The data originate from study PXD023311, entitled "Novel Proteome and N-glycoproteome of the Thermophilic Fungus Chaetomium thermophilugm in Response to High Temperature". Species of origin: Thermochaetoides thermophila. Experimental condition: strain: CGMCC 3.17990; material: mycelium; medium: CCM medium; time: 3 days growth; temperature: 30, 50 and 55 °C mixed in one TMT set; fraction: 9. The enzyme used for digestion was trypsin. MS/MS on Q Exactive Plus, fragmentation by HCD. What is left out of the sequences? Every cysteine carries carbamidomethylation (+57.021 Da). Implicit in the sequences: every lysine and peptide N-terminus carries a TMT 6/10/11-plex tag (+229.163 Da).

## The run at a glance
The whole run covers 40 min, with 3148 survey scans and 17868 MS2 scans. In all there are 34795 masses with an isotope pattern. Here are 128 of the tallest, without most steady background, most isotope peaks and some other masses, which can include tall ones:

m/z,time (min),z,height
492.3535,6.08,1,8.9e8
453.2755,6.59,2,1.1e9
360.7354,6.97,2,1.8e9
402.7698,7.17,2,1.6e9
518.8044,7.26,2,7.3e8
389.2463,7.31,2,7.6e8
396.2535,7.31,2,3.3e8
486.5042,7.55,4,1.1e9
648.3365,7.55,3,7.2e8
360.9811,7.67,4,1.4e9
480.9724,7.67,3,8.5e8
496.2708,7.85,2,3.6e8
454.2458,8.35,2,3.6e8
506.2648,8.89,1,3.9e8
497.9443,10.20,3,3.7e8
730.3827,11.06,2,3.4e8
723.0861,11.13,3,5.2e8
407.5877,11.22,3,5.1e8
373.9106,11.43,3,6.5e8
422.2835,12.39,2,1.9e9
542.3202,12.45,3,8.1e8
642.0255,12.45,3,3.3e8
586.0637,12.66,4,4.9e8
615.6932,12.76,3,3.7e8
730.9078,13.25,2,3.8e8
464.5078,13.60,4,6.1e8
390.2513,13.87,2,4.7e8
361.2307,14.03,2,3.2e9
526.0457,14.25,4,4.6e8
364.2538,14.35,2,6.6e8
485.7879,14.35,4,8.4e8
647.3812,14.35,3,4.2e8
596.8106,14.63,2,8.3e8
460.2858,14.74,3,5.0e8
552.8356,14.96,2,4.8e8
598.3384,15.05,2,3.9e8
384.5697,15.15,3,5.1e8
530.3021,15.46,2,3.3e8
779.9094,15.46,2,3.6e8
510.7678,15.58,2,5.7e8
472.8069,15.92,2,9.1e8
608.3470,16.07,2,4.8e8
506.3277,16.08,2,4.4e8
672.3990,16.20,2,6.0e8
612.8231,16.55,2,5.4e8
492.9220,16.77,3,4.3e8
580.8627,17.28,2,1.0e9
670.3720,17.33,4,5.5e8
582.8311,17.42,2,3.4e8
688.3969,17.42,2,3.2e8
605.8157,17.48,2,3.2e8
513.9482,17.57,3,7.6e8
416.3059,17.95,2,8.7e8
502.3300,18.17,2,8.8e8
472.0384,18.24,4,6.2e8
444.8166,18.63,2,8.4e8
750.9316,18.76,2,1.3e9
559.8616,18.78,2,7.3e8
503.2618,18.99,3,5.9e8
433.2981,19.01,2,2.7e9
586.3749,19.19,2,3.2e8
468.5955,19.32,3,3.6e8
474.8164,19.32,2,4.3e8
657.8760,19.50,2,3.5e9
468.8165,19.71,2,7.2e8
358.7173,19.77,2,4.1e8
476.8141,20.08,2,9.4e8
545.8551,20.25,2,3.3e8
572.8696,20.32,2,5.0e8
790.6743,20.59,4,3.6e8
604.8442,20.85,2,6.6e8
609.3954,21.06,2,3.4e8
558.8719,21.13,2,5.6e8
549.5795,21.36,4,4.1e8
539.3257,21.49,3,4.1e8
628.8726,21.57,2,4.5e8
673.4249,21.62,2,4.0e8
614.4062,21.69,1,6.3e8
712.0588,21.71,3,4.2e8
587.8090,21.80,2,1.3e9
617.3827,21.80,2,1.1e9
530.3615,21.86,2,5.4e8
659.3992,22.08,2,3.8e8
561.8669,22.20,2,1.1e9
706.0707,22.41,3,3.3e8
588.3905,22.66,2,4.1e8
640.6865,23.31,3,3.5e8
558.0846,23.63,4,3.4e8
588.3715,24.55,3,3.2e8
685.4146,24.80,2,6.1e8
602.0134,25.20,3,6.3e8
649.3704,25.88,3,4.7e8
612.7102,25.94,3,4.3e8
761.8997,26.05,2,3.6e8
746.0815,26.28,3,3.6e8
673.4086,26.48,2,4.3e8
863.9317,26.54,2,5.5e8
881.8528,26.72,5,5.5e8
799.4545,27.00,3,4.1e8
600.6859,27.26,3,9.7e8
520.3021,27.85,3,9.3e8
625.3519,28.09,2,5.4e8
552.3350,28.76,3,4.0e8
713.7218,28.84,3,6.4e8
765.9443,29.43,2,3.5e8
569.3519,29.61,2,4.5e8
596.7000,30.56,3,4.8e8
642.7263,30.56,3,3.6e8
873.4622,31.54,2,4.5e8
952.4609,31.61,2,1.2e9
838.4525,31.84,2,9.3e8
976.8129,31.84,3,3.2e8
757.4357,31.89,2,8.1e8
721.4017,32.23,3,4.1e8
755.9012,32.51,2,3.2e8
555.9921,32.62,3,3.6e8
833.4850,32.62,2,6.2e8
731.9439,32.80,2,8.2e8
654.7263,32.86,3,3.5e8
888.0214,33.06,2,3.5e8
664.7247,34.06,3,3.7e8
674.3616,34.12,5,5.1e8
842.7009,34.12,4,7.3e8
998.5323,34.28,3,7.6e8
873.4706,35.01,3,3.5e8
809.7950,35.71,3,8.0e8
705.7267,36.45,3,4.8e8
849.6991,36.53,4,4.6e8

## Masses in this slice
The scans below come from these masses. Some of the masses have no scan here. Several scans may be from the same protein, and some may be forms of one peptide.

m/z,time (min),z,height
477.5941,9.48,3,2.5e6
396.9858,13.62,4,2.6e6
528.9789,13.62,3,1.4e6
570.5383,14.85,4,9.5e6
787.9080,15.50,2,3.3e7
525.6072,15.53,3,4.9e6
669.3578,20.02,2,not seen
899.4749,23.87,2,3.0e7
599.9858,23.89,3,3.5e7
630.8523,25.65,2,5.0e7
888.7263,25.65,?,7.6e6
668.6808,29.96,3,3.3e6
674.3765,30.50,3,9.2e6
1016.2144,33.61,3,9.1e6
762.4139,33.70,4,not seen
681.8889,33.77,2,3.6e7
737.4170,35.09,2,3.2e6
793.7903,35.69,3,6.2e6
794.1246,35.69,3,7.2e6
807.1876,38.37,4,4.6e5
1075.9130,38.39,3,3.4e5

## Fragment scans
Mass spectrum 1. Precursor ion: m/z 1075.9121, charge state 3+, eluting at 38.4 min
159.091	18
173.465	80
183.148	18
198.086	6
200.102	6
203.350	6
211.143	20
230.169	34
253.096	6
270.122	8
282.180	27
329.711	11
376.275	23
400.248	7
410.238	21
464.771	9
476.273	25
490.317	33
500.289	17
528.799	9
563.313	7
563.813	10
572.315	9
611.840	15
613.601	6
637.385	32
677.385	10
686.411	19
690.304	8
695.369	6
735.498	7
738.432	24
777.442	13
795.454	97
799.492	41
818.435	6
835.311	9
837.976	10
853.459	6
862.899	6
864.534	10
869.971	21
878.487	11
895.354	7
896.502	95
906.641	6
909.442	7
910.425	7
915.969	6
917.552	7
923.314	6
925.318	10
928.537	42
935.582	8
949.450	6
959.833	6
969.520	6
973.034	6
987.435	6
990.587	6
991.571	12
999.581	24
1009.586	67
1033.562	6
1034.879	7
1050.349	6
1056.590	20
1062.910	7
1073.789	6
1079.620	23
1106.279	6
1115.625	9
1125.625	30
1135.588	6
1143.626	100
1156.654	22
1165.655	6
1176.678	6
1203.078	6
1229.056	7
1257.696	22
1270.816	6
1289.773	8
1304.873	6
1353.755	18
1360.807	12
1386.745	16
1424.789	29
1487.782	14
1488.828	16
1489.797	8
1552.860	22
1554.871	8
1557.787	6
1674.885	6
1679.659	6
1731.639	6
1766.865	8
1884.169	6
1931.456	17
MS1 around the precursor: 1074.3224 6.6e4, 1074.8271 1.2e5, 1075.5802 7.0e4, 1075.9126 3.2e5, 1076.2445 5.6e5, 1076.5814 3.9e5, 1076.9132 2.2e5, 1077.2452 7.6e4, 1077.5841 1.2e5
Fragment annotation: Imm-W 159.091; PL-CO internal 183.148; AQ internal 200.102; PL internal 211.143; intact tag 230.169; PLA internal 282.180; y1 376.275; PLAQ internal 410.238; b2 476.273; y2 490.317; y3 637.385; b4 686.411; b5-CH4SO 735.498; y4 738.432; y5-H2O 777.442; y5 795.454; b5 799.492; b6-CH4SO 864.534; y6-H2O 878.487; y6 896.502; b6 928.537; y7-H2O 991.571; b7 999.581; y7 1009.586; b8 1056.590; b9-CH4SO 1079.620; a9 1115.625; b9-H2O 1125.625; b9 1143.626; y8 1156.654; b10-CH4SO 1176.678; y9 1257.696; b11 1353.755; b12-CH4SO 1360.807; y10 1386.745; b12 1424.789; y11 1487.782; b13 1552.860
Best candidate: VM[+15.9949]PLIEAGSPLAQWTETFLTGTFNK [0.99]
Source protein: Inosine/uridine-preferring nucleoside hydrolase domain-containing protein (CTHT_0060110, G0SEY2, Chaetomium thermophilum)

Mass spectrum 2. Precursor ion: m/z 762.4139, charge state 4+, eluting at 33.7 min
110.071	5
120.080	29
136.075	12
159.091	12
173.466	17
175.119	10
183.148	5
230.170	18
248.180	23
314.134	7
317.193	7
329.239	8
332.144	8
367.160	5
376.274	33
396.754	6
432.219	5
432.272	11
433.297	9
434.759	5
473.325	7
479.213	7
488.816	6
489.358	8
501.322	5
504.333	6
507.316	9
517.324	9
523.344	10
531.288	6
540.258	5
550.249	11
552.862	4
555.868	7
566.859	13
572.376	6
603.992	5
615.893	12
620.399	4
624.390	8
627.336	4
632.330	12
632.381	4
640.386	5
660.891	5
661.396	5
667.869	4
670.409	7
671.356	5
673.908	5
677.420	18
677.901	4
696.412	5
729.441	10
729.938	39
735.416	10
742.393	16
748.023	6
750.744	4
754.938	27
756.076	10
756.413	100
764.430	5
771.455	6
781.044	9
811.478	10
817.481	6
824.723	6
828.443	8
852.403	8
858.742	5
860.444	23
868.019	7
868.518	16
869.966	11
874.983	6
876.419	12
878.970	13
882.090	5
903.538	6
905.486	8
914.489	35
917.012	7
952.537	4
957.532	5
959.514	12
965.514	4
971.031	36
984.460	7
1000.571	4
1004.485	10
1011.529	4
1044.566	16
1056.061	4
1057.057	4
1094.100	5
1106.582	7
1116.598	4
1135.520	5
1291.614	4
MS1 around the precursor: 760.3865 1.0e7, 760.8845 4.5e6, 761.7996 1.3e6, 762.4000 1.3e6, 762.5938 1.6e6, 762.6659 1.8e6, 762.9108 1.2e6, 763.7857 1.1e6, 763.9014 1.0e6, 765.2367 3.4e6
Fragment annotation: Imm-F 120.080; y1 175.119; intact tag 230.170; y3 317.193; b1 329.239; y4 432.219; y5 531.288; b6²⁺ 555.868; y6 632.330; b4 640.386; b8²⁺ 677.901; b9²⁺ 735.416; b11²⁺ 828.443; y8 860.444; b12-H2O²⁺ 869.966; b12²⁺ 878.970; b13-H2O²⁺ 905.486; b13²⁺ 914.489; y9 959.514; b14²⁺ 971.031; b15²⁺ 1044.566; b16²⁺ 1094.100; y10 1106.582
Best candidate: VPVDLKDEDGETALFVVETVDAAR [0.99]
Source protein: Ankyrin repeat-containing protein (CTHT_0034820, G0S6G3, Chaetomium thermophilum)

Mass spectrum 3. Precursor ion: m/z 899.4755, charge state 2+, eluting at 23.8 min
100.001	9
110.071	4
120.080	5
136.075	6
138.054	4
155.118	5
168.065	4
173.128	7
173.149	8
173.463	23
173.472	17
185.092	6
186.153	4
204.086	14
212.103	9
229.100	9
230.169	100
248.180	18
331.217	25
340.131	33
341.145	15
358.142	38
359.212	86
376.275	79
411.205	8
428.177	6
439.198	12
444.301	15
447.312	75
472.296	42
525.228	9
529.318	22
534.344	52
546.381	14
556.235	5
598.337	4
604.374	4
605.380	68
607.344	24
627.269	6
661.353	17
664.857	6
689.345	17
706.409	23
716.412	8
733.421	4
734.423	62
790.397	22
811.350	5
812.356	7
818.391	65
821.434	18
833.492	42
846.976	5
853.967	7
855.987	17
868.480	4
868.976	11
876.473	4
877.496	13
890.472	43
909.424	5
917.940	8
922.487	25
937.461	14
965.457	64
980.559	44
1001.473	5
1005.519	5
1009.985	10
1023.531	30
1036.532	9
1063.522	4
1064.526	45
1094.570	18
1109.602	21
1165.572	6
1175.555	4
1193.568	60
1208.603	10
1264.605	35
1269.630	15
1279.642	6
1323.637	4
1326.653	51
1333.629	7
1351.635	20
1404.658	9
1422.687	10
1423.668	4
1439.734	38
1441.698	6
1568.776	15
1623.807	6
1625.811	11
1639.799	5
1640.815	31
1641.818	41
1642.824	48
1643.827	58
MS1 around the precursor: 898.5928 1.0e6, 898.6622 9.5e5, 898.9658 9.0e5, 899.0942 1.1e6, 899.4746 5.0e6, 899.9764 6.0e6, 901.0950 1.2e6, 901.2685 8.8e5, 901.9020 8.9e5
Fragment annotation: Imm-F 120.080; intact tag 230.169; a1 331.217; b1 359.212; y1 376.275; a2 444.301; y2 447.312; b2 472.296; b3 529.318; y3 534.344; y4 605.380; a4 661.353; b4 689.345; y5-H2O 716.412; y5 734.423; a5 790.397; b5 818.391; y6 833.492; prec-H2O²⁺ 890.472; a6 937.461; b6 965.457; y7 980.559; a7 1036.532; b7 1064.526; y8 1109.602; a8 1165.572; b8-H2O 1175.555; b8 1193.568; b9 1264.605; y9 1269.630; a10 1323.637; y10 1326.653; b10-H2O 1333.629; b10 1351.635; b11-H2O 1404.658; b11 1422.687; y11 1439.734
Best candidate: ELGCEFVEASAK [0.99]
Source protein: Ras-like protein (CTHT_0051640, G0SDF9, Chaetomium thermophilum)

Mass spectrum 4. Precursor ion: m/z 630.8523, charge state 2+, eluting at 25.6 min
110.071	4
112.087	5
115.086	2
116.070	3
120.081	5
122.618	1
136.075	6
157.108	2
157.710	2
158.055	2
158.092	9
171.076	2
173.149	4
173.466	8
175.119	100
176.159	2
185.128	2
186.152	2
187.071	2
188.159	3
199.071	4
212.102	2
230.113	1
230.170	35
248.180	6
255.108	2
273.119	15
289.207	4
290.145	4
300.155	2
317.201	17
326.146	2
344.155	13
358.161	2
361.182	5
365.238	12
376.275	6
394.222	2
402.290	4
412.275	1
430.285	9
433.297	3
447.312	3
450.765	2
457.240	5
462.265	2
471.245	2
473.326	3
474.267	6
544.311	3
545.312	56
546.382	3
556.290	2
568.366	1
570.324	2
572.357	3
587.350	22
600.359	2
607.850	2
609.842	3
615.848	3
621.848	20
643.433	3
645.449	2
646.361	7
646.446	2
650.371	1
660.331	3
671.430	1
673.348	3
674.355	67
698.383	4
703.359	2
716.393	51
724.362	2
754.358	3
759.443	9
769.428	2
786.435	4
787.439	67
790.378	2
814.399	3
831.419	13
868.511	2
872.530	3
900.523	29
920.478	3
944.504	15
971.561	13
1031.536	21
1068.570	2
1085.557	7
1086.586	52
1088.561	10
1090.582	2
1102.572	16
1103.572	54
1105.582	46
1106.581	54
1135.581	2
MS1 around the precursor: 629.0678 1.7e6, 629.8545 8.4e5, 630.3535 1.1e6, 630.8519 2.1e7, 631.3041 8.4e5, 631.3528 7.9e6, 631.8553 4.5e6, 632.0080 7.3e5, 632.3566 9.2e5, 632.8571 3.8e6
Fragment annotation: Imm-R-NH3 112.087; y1-H2O 157.108; y1-NH3 158.092; y1 175.119; LA internal 185.128; AD internal 187.071; intact tag 230.170; y2-NH3 273.119; a1 289.207; y2 290.145; LAD internal 300.155; b1 317.201; y3-NH3 344.155; LDE internal 358.161; y3 361.182; a2 402.290; b2-H2O 412.275; b2 430.285; y4-NH3 457.240; LDEI internal 471.245; y4 474.267; b3 545.312; y5-NH3 570.324; y5 587.350; prec-H2O²⁺ 621.848; a4 646.361; b4 674.355; y6-H2O 698.383; y6 716.393; a5 759.443; b5-H2O 769.428; b5 787.439; y7-NH3 814.399; y7 831.419; a6 872.530; b6 900.523; y8 944.504; b7 971.561; b8-H2O 1068.570; b8 1086.586
Best candidate: SLDEILADR [0.99]
Source protein: Putative RNA binding protein (CTHT_0067200, G0SGQ6, Chaetomium thermophilum)

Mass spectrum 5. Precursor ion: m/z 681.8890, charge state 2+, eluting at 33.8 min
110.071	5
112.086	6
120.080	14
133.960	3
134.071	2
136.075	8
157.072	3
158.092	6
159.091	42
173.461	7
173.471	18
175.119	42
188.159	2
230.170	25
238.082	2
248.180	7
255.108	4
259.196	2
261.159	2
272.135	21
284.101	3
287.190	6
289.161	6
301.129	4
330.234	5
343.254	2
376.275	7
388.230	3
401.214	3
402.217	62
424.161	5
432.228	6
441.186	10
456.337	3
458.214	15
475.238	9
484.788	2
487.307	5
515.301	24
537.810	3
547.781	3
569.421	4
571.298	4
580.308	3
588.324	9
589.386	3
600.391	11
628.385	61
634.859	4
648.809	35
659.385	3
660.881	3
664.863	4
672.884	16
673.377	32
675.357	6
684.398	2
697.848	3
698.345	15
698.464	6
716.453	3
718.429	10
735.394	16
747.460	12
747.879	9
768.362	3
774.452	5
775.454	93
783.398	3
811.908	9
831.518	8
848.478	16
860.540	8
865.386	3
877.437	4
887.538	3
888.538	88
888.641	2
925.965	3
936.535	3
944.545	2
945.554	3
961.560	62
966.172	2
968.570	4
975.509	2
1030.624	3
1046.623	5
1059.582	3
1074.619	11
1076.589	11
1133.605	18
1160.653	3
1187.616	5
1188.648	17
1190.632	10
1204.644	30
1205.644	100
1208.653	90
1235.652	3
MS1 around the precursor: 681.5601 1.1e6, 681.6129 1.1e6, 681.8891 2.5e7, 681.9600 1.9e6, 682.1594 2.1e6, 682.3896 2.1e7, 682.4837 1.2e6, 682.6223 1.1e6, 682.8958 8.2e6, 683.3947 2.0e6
Fragment annotation: Imm-R-NH3 112.086; Imm-F 120.080; y1-NH3 158.092; Imm-W 159.091; y1 175.119; intact tag 230.170; a1 259.196; LF internal 261.159; y2-NH3 272.135; b1 287.190; y2 289.161; WN internal 301.129; b2 402.217; y3-NH3 458.214; y3 475.238; a3 487.307; b3 515.301; y4-NH3 571.298; y4 588.324; a4 600.391; b4 628.385; prec-H2O²⁺ 672.884; prec-NH3²⁺ 673.377; y5 735.394; a5 747.460; b5 775.454; y6 848.478; a6 860.540; b6 888.538; y7 961.560; a7 1046.623; b7 1074.619; y8 1076.589; b8 1188.648
Best candidate: GDLLFLWNR [0.99]
Source protein: Signal peptidase complex catalytic subunit SEC11 (CTHT_0035830, G0S718, Chaetomium thermophilum)

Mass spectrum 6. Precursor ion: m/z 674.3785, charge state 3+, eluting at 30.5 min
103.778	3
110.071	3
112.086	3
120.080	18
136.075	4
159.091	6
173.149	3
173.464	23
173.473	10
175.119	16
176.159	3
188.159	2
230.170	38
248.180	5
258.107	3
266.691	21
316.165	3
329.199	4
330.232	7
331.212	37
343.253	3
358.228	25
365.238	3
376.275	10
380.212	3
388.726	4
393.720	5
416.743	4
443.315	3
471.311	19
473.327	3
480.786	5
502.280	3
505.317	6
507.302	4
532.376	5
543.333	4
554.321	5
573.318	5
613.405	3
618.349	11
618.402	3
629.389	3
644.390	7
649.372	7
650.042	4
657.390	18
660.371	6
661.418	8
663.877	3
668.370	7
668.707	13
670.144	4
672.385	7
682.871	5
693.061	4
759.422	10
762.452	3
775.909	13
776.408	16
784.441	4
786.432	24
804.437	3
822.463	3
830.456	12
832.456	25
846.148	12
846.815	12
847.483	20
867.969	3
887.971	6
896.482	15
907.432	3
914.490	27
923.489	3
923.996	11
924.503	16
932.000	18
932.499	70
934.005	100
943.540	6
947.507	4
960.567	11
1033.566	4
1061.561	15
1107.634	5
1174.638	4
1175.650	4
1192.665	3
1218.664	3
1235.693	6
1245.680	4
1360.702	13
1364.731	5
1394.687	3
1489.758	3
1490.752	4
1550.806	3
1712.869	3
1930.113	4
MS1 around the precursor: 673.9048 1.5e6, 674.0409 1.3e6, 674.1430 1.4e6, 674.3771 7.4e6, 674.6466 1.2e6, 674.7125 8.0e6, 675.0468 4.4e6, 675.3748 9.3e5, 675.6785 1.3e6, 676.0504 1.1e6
Fragment annotation: Imm-R-NH3 112.086; Imm-F 120.080; Imm-W 159.091; y1 175.119; intact tag 230.170; EQ internal 258.107; y2²⁺ 266.691; a1 330.232; y3²⁺ 331.212; b1 358.228; y4-NH3²⁺ 380.212; y4²⁺ 388.726; a2 443.315; b2 471.311; y6²⁺ 480.786; y2 532.376; y7²⁺ 554.321; y8²⁺ 618.349; y3-NH3 644.390; b3 657.390; y3 661.418; prec-H2O³⁺ 668.370; prec-NH3³⁺ 668.707; y9²⁺ 682.871; y4-NH3 759.422; y10²⁺ 775.909; y10²⁺+i 776.408; b4 786.432; y5-NH3 830.456; y11²⁺ 832.456; y5 847.483; b5-H2O 896.482; b5 914.490; y6-NH3 943.540; y6 960.567; a6 1033.566; b6 1061.561; y7 1107.634; b7 1174.638; b7+i 1175.650; y8-NH3 1218.664; y8 1235.693; b8 1245.680; b9 1360.702; y9 1364.731; b10 1489.758; b10+i 1490.752; y10 1550.806
Best candidate: QLWEQFLADEKR [0.99]
Source protein: Putative RNA-binding protein (CTHT_0016200, G0S271, Chaetomium thermophilum)

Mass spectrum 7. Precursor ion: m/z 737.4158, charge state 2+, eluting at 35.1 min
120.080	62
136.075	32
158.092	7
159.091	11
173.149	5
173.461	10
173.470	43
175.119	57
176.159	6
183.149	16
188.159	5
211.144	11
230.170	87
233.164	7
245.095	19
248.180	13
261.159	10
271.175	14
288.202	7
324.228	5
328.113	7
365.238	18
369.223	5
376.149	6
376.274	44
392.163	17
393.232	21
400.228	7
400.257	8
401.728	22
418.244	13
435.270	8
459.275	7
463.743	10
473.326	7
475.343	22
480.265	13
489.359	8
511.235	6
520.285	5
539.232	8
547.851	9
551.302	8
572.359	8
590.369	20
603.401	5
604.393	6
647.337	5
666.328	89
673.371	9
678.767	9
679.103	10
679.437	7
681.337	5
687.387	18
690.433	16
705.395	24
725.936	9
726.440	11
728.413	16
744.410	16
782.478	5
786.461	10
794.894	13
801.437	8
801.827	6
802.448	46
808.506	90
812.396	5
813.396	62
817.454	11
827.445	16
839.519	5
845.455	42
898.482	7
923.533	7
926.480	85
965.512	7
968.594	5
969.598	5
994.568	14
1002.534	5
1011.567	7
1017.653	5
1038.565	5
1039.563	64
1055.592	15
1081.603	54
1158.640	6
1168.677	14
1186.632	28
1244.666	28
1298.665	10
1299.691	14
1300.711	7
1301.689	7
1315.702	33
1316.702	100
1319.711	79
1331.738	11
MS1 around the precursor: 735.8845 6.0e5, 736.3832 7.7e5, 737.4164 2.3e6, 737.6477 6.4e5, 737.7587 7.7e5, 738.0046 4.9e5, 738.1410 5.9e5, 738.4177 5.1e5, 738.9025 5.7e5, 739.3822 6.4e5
Fragment annotation: Imm-F 120.080; Imm-Y 136.075; y1-NH3 158.092; y1 175.119; intact tag 230.170; y2-NH3 271.175; y2 288.202; a1 365.238; b1 393.232; y3-NH3 418.244; y3 435.270; b2 480.265; b3 551.302; b4 666.328; prec-H2O²⁺ 728.413; y6 808.506; b5 813.396; a6 898.482; y7 923.533; b6 926.480; y8 994.568; a7 1011.567; b7 1039.563; y9 1081.603; a8 1158.640; b8 1186.632
Best candidate: YSADFLLFLR [0.99]
Source protein: Uncharacterized protein (CTHT_0033390, G0S5R9, Chaetomium thermophilum)

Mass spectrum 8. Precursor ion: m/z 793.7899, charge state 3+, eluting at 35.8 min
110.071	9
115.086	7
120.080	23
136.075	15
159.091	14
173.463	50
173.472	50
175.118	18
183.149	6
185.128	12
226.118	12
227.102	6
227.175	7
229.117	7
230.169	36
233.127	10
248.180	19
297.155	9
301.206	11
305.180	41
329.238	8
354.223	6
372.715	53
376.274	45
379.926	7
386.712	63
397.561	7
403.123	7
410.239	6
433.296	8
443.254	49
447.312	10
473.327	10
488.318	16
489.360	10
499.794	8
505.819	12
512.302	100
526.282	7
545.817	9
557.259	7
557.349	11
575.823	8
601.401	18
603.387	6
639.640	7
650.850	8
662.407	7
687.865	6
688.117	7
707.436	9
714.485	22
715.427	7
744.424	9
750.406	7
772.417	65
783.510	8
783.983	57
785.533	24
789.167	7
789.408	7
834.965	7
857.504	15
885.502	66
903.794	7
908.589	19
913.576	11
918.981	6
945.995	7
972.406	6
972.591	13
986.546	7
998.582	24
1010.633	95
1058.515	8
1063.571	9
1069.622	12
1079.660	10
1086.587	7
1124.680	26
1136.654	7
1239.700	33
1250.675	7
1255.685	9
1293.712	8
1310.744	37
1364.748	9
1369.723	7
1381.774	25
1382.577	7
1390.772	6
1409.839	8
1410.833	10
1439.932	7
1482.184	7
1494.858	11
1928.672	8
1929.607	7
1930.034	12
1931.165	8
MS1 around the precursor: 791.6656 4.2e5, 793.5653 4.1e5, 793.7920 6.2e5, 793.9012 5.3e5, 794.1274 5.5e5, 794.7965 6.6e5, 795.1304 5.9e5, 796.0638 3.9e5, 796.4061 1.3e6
Fragment annotation: Imm-Y 136.075; y1 175.118; intact tag 230.169; PQA internal 297.155; b1 301.206; PQAL internal 410.239; y4 488.318; y9²⁺ 505.819; b3 512.302; y5 601.401; y6 714.485; a5 744.424; b5 772.417; a6 857.504; b6 885.502; y8 913.576; b7 998.582; y9 1010.633; b8 1069.622; y10 1124.680; y11 1239.700; b10 1255.685; y12-NH3 1293.712; y12 1310.744; y13-NH3 1364.748; b11 1369.723; y13 1381.774; y14 1494.858
Best candidate: APNPYLLAADNPQALISLLR [0.99]
Source protein: Ankyrin repeat-containing protein (CTHT_0034820, G0S6G3, Chaetomium thermophilum)

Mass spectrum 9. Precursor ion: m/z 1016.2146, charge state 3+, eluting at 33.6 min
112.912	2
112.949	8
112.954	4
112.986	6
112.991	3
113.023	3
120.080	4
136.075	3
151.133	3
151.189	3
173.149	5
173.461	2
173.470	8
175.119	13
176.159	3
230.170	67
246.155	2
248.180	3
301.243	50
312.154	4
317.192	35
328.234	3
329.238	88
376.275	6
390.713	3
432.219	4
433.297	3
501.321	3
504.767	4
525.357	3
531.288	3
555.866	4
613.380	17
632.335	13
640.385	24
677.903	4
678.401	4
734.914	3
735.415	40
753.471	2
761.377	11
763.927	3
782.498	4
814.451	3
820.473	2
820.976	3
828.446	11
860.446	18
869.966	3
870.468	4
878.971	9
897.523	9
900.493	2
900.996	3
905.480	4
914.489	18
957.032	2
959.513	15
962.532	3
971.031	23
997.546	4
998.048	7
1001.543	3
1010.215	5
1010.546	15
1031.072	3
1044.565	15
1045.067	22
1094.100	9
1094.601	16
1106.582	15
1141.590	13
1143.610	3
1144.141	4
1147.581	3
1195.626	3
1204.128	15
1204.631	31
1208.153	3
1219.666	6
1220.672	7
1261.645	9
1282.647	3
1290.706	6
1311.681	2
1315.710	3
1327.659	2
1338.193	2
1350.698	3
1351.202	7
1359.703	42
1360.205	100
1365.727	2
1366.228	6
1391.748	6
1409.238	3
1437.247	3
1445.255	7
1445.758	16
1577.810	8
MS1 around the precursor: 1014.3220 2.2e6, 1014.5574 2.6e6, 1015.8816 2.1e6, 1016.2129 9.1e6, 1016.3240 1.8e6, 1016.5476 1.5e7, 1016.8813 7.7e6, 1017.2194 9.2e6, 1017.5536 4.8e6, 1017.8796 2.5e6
The same neutral mass as scan 2, in a different charge state and at about the same time. The peaks in common include scan 2's y1, y3, y4, y5, y6, y8, y9 and y10.
Fragment annotation: Imm-F 120.080; y1 175.119; intact tag 230.170; y2 246.155; a1 301.243; PVD internal 312.154; y3 317.192; b1 329.238; y4 432.219; b3 525.357; y5 531.288; b6²⁺ 555.866; b7²⁺ 613.380; y6 632.335; b4 640.385; b8²⁺ 677.903; b8²⁺+i 678.401; b9²⁺ 735.415; b5 753.471; y7 761.377; b10²⁺ 763.927; PVDLK internal 782.498; b11²⁺ 828.446; y8 860.446; b12-H2O²⁺ 869.966; b12-H2O²⁺+i 870.468; b12²⁺ 878.971; PVDLKD internal 897.523; b13-H2O²⁺ 905.480; b13²⁺ 914.489; y9 959.513; b14²⁺ 971.031; prec-H2O³⁺ 1010.215; prec-NH3³⁺ 1010.546; b15²⁺ 1044.565; b15²⁺+i 1045.067; b16²⁺ 1094.100; b16²⁺+i 1094.601; y10 1106.582; y19²⁺ 1147.581; y20-NH3²⁺ 1195.626; y20²⁺ 1204.128; y20²⁺+i 1204.631; b18²⁺ 1208.153; y11 1219.666; y11+i 1220.672; y21²⁺ 1261.645; y12 1290.706; y23-H2O²⁺ 1350.698; y23-H2O²⁺+i 1351.202; y23²⁺ 1359.703; y23²⁺+i 1360.205; b21²⁺ 1365.727; b21²⁺+i 1366.228; y13 1391.748; y15 1577.810
Best candidate: VPVDLKDEDGETALFVVETVDAAR [0.99]
Source protein: Ankyrin repeat-containing protein (CTHT_0034820, G0S6G3, Chaetomium thermophilum)

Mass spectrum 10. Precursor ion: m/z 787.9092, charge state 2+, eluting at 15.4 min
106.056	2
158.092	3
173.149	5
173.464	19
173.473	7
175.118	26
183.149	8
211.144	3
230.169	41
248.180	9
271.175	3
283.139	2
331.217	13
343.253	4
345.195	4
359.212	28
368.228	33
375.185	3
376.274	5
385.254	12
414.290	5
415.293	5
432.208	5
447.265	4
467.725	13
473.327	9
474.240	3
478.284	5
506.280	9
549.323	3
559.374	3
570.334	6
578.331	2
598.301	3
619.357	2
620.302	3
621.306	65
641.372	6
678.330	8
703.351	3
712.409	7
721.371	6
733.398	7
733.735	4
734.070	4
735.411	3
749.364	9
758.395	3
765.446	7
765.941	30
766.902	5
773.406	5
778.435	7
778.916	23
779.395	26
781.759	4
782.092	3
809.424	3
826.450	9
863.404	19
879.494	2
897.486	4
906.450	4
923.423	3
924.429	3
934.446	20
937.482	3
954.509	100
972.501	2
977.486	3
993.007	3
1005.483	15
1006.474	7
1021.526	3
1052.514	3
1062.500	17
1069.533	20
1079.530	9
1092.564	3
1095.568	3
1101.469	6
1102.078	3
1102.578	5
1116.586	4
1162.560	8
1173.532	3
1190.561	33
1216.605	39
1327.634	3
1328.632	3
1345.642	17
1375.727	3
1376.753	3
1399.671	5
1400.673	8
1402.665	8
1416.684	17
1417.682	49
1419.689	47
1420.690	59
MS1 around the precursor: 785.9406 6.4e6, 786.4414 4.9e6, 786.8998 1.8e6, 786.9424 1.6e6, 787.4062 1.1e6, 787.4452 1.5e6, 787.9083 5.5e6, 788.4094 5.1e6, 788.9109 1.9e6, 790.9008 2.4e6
Fragment annotation: y1-NH3 158.092; y1 175.118; PI-CO internal 183.149; PI internal 211.144; intact tag 230.169; y2-NH3 271.175; GQP internal 283.139; a1 331.217; b1 359.212; y3-NH3 368.228; y3 385.254; a2 478.284; b2 506.280; y5 570.334; b3 621.306; y6 641.372; b4 678.330; y7 712.409; a5 721.371; b5 749.364; prec-NH3²⁺ 779.395; y8-NH3 809.424; y8 826.450; b6 863.404; y9 897.486; a7 906.450; b7 934.446; y10-NH3 937.482; y10 954.509; a8 977.486; b8 1005.483; y11-NH3 1052.514; b9 1062.500; y11 1069.533; a10 1162.560; b10-NH3 1173.532; b10 1190.561; y12 1216.605
Best candidate: EFDGANAAGQPIR [0.99]
Source protein: Putative RNA binding protein (CTHT_0067200, G0SGQ6, Chaetomium thermophilum)

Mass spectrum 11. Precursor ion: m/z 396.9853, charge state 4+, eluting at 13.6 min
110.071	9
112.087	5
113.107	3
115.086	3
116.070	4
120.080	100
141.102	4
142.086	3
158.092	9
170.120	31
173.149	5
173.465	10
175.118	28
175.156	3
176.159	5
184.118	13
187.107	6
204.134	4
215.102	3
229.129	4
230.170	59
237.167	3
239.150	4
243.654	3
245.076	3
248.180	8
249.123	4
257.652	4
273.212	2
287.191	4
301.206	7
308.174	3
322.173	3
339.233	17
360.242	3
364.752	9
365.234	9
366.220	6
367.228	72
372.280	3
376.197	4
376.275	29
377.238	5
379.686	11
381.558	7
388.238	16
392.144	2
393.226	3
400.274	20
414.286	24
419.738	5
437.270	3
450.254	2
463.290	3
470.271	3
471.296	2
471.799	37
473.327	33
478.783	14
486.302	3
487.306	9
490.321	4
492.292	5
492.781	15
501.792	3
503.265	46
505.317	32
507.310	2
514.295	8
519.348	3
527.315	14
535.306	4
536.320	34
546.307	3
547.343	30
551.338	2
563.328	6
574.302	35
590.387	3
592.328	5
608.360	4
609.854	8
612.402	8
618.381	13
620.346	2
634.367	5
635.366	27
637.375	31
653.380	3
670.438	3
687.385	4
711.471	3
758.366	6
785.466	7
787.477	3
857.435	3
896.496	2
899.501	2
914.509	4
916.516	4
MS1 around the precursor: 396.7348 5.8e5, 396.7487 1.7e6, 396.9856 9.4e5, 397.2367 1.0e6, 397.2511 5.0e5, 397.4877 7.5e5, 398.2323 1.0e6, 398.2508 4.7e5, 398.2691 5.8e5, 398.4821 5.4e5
Fragment annotation: Imm-H 110.071; Imm-R-NH3 112.087; Imm-F 120.080; b1²⁺ 184.118; DV-CO internal 187.107; DV internal 215.102; intact tag 230.170; y2²⁺ 237.167; ED internal 245.076; b2²⁺ 257.652; b3²⁺ 322.173; a1 339.233; y4²⁺ 364.752; b1 367.228; y1 376.275; b4²⁺ 379.686; FED internal 392.144; y5²⁺ 414.286; y6-NH3²⁺ 463.290; DVVR internal 470.271; y6²⁺ 471.799; y2 473.327; a2 486.302; b2 514.295; y7-H2O²⁺ 527.315; y7²⁺ 536.320; y8²⁺ 609.854; y3-NH3 612.402; y4-NH3 711.471; b4 758.366; b5 857.435
Best candidate: HFEDVVRPK [0.99]
Source protein: Xylanolytic transcriptional activator regulatory domain-containing protein (CTHT_0031030, G0S480, Chaetomium thermophilum)

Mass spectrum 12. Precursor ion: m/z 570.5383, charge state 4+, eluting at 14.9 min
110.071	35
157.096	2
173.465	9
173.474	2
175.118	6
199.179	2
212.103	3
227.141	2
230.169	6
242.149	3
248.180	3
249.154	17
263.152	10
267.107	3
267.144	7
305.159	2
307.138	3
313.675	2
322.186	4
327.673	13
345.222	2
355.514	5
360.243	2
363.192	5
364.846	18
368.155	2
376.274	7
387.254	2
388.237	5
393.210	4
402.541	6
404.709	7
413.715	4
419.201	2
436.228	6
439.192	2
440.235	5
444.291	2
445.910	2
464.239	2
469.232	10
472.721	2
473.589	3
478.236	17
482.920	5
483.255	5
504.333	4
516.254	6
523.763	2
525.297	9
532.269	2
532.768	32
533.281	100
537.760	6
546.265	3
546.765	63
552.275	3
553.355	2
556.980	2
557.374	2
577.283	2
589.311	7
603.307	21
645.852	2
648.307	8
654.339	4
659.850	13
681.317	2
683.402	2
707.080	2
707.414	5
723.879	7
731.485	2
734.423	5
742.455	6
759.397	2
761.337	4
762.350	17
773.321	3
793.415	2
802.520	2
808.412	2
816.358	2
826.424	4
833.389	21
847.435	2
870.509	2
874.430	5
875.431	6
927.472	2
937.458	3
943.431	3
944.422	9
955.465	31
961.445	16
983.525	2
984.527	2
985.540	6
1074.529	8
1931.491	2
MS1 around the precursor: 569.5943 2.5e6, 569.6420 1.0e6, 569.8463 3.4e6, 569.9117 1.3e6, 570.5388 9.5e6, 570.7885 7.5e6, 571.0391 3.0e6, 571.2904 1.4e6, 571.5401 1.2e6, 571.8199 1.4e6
Fragment annotation: Imm-H 110.071; y1 175.118; PN internal 212.103; intact tag 230.169; LQ internal 242.149; b3²⁺ 263.152; HE internal 267.107; y4²⁺ 267.144; y2-NH3 305.159; y2 322.186; b4²⁺ 327.673; a2 360.243; b5²⁺ 363.192; b8³⁺ 364.846; THE internal 368.155; b2 388.237; b9³⁺ 402.541; b6-H2O²⁺ 404.709; b6²⁺ 413.715; y3-NH3 419.201; y3 436.228; THEA internal 439.192; b10³⁺ 440.235; b7-H2O²⁺ 469.232; b7²⁺ 478.236; b11³⁺ 482.920; b11³⁺+i 483.255; y4-NH3 516.254; b3 525.297; y4 533.281; b8²⁺ 546.765; b9²⁺ 603.307; y5 648.307; b4 654.339; b10²⁺ 659.850; b11²⁺ 723.879; b12²⁺ 759.397; y6 762.350; b6-H2O 808.412; y7-NH3 816.358; b6 826.424; y7 833.389; a7 927.472; b7-H2O 937.458; y8-H2O 943.431; y8-NH3 944.422; b7 955.465; y8 961.445; y9 1074.529
Best candidate: GTHEATEHLLQANDPNFR [0.99]
Source protein: Uncharacterized protein (CTHT_0052510, G0SDP5, Chaetomium thermophilum)

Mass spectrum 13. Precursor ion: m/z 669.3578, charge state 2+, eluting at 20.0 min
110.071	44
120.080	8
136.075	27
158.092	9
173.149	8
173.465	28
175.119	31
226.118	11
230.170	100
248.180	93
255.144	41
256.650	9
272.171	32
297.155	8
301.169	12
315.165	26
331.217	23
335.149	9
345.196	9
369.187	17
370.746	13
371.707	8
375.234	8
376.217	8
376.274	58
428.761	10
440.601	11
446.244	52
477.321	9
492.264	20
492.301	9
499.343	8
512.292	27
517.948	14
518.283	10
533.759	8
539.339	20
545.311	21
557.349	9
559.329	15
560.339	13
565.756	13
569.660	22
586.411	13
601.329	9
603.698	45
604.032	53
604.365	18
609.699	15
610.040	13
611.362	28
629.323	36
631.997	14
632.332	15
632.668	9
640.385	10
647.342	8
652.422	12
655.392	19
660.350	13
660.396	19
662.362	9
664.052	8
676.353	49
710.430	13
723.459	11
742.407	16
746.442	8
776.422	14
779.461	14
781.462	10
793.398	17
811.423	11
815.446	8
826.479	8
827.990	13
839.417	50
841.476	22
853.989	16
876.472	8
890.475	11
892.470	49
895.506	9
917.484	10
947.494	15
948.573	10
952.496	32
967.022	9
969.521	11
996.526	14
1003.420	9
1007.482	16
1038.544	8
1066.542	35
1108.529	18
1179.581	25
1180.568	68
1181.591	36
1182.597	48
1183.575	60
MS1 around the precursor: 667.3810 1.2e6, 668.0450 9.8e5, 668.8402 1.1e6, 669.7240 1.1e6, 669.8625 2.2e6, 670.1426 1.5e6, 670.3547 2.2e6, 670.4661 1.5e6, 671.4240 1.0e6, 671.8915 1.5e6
Fragment annotation: Imm-Y 136.075; y1-NH3 158.092; y1 175.119; intact tag 230.170; y2-NH3 255.144; y2 272.171; b1 331.217; y3-NH3 369.187; b2 446.244; b3 545.311; prec-H2O²⁺ 660.350; y5 662.362; b4 676.353; y6 793.398; a5 811.423; b5 839.417; y7 892.470; b6 952.496; a7 1038.544; b7 1066.542
Best candidate: TDVMYLNPR [0.99]
Source protein: Putative RNA-binding protein (CTHT_0016200, G0S271, Chaetomium thermophilum)

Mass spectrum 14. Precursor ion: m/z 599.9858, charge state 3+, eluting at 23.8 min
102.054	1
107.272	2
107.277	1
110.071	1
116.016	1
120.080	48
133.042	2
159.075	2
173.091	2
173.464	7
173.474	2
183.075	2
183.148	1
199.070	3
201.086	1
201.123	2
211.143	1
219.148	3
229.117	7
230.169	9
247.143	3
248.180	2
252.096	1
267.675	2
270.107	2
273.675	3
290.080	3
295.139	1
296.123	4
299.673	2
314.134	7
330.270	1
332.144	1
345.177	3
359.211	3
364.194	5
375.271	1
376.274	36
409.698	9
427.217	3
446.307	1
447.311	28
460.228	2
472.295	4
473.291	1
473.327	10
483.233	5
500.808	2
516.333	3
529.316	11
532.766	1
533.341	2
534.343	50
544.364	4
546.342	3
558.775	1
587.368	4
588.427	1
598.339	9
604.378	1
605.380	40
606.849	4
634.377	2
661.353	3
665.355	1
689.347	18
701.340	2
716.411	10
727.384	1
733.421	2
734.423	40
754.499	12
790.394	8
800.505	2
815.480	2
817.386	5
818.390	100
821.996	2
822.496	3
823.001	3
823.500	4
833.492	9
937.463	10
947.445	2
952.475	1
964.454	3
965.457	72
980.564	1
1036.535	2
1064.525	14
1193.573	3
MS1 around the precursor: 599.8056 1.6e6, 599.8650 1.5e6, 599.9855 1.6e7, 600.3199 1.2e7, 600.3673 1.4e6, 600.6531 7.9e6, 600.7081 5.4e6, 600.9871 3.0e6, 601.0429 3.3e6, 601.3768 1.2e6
Same neutral mass as scan 3, at another charge and at about the same time. Recurring here: that scan's b8, y1, y2, y3, y4, y5, y6 and y7.
Fragment annotation: Imm-E 102.054; Imm-F 120.080; Imm-C(cam) 133.042; AS internal 159.075; EA-CO internal 173.091; EA-H2O internal 183.075; EA internal 201.086; VE-CO internal 201.123; FV-CO internal 219.148; VE internal 229.117; intact tag 230.169; FV internal 247.143; y3²⁺ 267.675; CE internal 290.080; b1 359.211; y1 376.274; y2 447.311; b2 472.295; y3-H2O 516.333; b3 529.316; y3 534.343; y4-H2O 587.368; y4 605.380; a4 661.353; b4 689.347; y5-H2O 716.411; y5 734.423; a5 790.394; y6-H2O 815.480; b5 818.390; y6 833.492; a6 937.463; b6-H2O 947.445; b6 965.457; y7 980.564; a7 1036.535; b7 1064.525; b8 1193.573
Best candidate: ELGCEFVEASAK [0.99]
Source protein: Ras-like protein (CTHT_0051640, G0SDF9, Chaetomium thermophilum)

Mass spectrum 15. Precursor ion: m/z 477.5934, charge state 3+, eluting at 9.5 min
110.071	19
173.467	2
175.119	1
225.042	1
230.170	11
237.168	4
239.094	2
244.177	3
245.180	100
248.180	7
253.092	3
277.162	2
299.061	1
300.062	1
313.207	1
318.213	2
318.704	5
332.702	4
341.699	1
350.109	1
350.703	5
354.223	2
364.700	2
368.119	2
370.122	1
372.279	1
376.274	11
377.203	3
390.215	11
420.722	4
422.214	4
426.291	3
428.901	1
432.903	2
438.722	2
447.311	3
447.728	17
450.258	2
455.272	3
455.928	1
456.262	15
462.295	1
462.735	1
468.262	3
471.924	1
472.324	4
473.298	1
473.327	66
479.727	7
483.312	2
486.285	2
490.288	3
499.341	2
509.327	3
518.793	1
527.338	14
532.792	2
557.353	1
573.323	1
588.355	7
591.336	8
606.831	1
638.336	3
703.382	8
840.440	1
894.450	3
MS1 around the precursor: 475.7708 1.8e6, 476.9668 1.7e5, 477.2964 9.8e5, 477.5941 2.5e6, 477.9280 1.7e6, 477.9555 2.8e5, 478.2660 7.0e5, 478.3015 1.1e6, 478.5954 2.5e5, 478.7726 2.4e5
Fragment annotation: Imm-H 110.071; intact tag 230.170; y2²⁺ 237.168; b4²⁺ 364.700; HDD internal 368.119; y1 376.274; b1 377.203; y5²⁺ 420.722; b5²⁺ 422.214; b2-CH4SO 426.291; prec-CH4SO³⁺ 456.262; a2 462.295; y6-NH3²⁺ 462.735; prec-NH3³⁺ 471.924; y2 473.327; b6²⁺ 479.727; b2 490.288; b3-CH4SO 527.338; b3-H2O 573.323; y3 588.355; b3 591.336; y4 703.382; y5 840.440; b6-CH4SO 894.450
Best candidate: M[+15.9949]LTHDDPK [0.99]
Source protein: Inosine/uridine-preferring nucleoside hydrolase domain-containing protein (CTHT_0060110, G0SEY2, Chaetomium thermophilum)

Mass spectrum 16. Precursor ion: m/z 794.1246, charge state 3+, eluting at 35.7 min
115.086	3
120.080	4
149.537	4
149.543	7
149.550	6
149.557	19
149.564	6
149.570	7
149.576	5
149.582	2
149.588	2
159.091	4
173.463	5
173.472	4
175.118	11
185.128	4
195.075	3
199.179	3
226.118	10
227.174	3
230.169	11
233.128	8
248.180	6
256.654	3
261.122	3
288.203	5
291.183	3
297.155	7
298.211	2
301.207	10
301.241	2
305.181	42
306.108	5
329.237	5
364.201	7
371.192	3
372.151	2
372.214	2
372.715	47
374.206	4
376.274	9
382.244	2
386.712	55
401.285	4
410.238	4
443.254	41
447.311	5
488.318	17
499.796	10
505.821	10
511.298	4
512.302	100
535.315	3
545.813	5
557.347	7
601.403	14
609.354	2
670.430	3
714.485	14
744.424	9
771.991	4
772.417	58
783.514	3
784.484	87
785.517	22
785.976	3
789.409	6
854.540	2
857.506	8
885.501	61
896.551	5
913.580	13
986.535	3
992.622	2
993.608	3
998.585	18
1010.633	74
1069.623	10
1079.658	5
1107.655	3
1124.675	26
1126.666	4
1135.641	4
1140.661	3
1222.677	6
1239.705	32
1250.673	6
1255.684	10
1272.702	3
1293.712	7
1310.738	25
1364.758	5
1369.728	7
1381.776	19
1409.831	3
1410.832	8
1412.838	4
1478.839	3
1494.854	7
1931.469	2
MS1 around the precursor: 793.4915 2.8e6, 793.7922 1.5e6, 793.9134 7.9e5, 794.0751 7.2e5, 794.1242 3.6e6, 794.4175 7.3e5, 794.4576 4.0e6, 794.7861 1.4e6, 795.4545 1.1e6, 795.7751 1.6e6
Fragment annotation: y1 175.118; LA internal 185.128; LL-CO internal 199.179; PQ internal 226.118; LL internal 227.174; intact tag 230.169; PY-CO internal 233.128; PY internal 261.122; y2 288.203; PQA internal 297.155; LLA internal 298.211; b1 301.207; LAAD internal 371.192; AADN internal 372.151; PYL internal 374.206; y3 401.285; PQAL internal 410.238; y4 488.318; y9²⁺ 505.821; b3 512.302; y5 601.403; b4 609.354; y6 714.485; a5 744.424; b5 772.417; y7 785.517; a6 857.506; b6 885.501; y8-NH3 896.551; y8 913.580; y9-H2O 992.622; y9-NH3 993.608; b7 998.585; y9 1010.633; b8 1069.623; y10-NH3 1107.655; y10 1124.675; b9 1140.661; y11-NH3 1222.677; y11 1239.705; b10 1255.684; y12-NH3 1293.712; y12 1310.738; y13-NH3 1364.758; b11 1369.728; y13 1381.776; y14 1494.854
Best candidate: APNPYLLAADNPQALISLLR isolated at M+1 [0.99]
Source protein: Ankyrin repeat-containing protein (CTHT_0034820, G0S6G3, Chaetomium thermophilum)

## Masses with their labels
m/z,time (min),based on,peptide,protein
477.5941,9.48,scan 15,M[+15.9949]LTHDDPK,Inosine/uridine-preferring nucleoside hydrolase domain-containing protein (G0SEY2)
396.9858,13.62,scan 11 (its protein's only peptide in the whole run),HFEDVVRPK,Xylanolytic transcriptional activator regulatory domain-containing protein (G0S480) (rests on one peptide)
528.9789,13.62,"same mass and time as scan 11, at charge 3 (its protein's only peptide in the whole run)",HFEDVVRPK,Xylanolytic transcriptional activator regulatory domain-containing protein (G0S480) (rests on one peptide)
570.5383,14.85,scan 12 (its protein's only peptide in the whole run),GTHEATEHLLQANDPNFR,Uncharacterized protein (G0SDP5) (rests on one peptide)
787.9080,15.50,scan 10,EFDGANAAGQPIR,Putative RNA binding protein (G0SGQ6)
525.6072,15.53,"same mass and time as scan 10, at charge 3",EFDGANAAGQPIR,Putative RNA binding protein (G0SGQ6)
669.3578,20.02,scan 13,TDVMYLNPR,Putative RNA-binding protein (G0S271)
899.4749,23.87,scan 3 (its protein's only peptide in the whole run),ELGCEFVEASAK,Ras-like protein (G0SDF9) (rests on one peptide)
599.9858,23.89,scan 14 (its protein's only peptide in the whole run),ELGCEFVEASAK,Ras-like protein (G0SDF9) (rests on one peptide)
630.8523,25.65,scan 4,SLDEILADR,Putative RNA binding protein (G0SGQ6)
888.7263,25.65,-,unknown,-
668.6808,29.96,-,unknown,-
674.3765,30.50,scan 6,QLWEQFLADEKR,Putative RNA-binding protein (G0S271)
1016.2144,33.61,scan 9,VPVDLKDEDGETALFVVETVDAAR,Ankyrin repeat-containing protein (G0S6G3)
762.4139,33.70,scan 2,VPVDLKDEDGETALFVVETVDAAR,Ankyrin repeat-containing protein (G0S6G3)
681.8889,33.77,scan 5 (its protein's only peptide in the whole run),GDLLFLWNR,Signal peptidase complex catalytic subunit SEC11 (G0S718) (rests on one peptide)
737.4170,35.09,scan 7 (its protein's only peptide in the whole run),YSADFLLFLR,Uncharacterized protein (G0S5R9) (rests on one peptide)
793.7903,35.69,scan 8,APNPYLLAADNPQALISLLR,Ankyrin repeat-containing protein (G0S6G3)
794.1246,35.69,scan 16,APNPYLLAADNPQALISLLR isolated at M+1,Ankyrin repeat-containing protein (G0S6G3)
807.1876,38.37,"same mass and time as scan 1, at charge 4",VM[+15.9949]PLIEAGSPLAQWTETFLTGTFNK,Inosine/uridine-preferring nucleoside hydrolase domain-containing protein (G0SEY2)
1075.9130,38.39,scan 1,VM[+15.9949]PLIEAGSPLAQWTETFLTGTFNK,Inosine/uridine-preferring nucleoside hydrolase domain-containing protein (G0SEY2)

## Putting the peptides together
- Scans 1 and 15: 2 peptides of Inosine/uridine-preferring nucleoside hydrolase domain-containing protein (CTHT_0060110, G0SEY2, Chaetomium thermophilum). These scans cover residues 285-309 and 333-340 of its 434 residues.
- Scans 2, 8, 9 and 16: 2 peptides of Ankyrin repeat-containing protein (CTHT_0034820, G0S6G3, Chaetomium thermophilum). These scans cover residues 2-21 and 59-82 of its 212 residues.
- Scans 4 and 10: 2 peptides of Putative RNA binding protein (CTHT_0067200, G0SGQ6, Chaetomium thermophilum). These scans cover residues 8-16 and 150-162 of its 327 residues.
- Scans 6 and 13: 2 peptides of Putative RNA-binding protein (CTHT_0016200, G0S271, Chaetomium thermophilum). These scans cover residues 551-562 and 781-789 of its 1028 residues.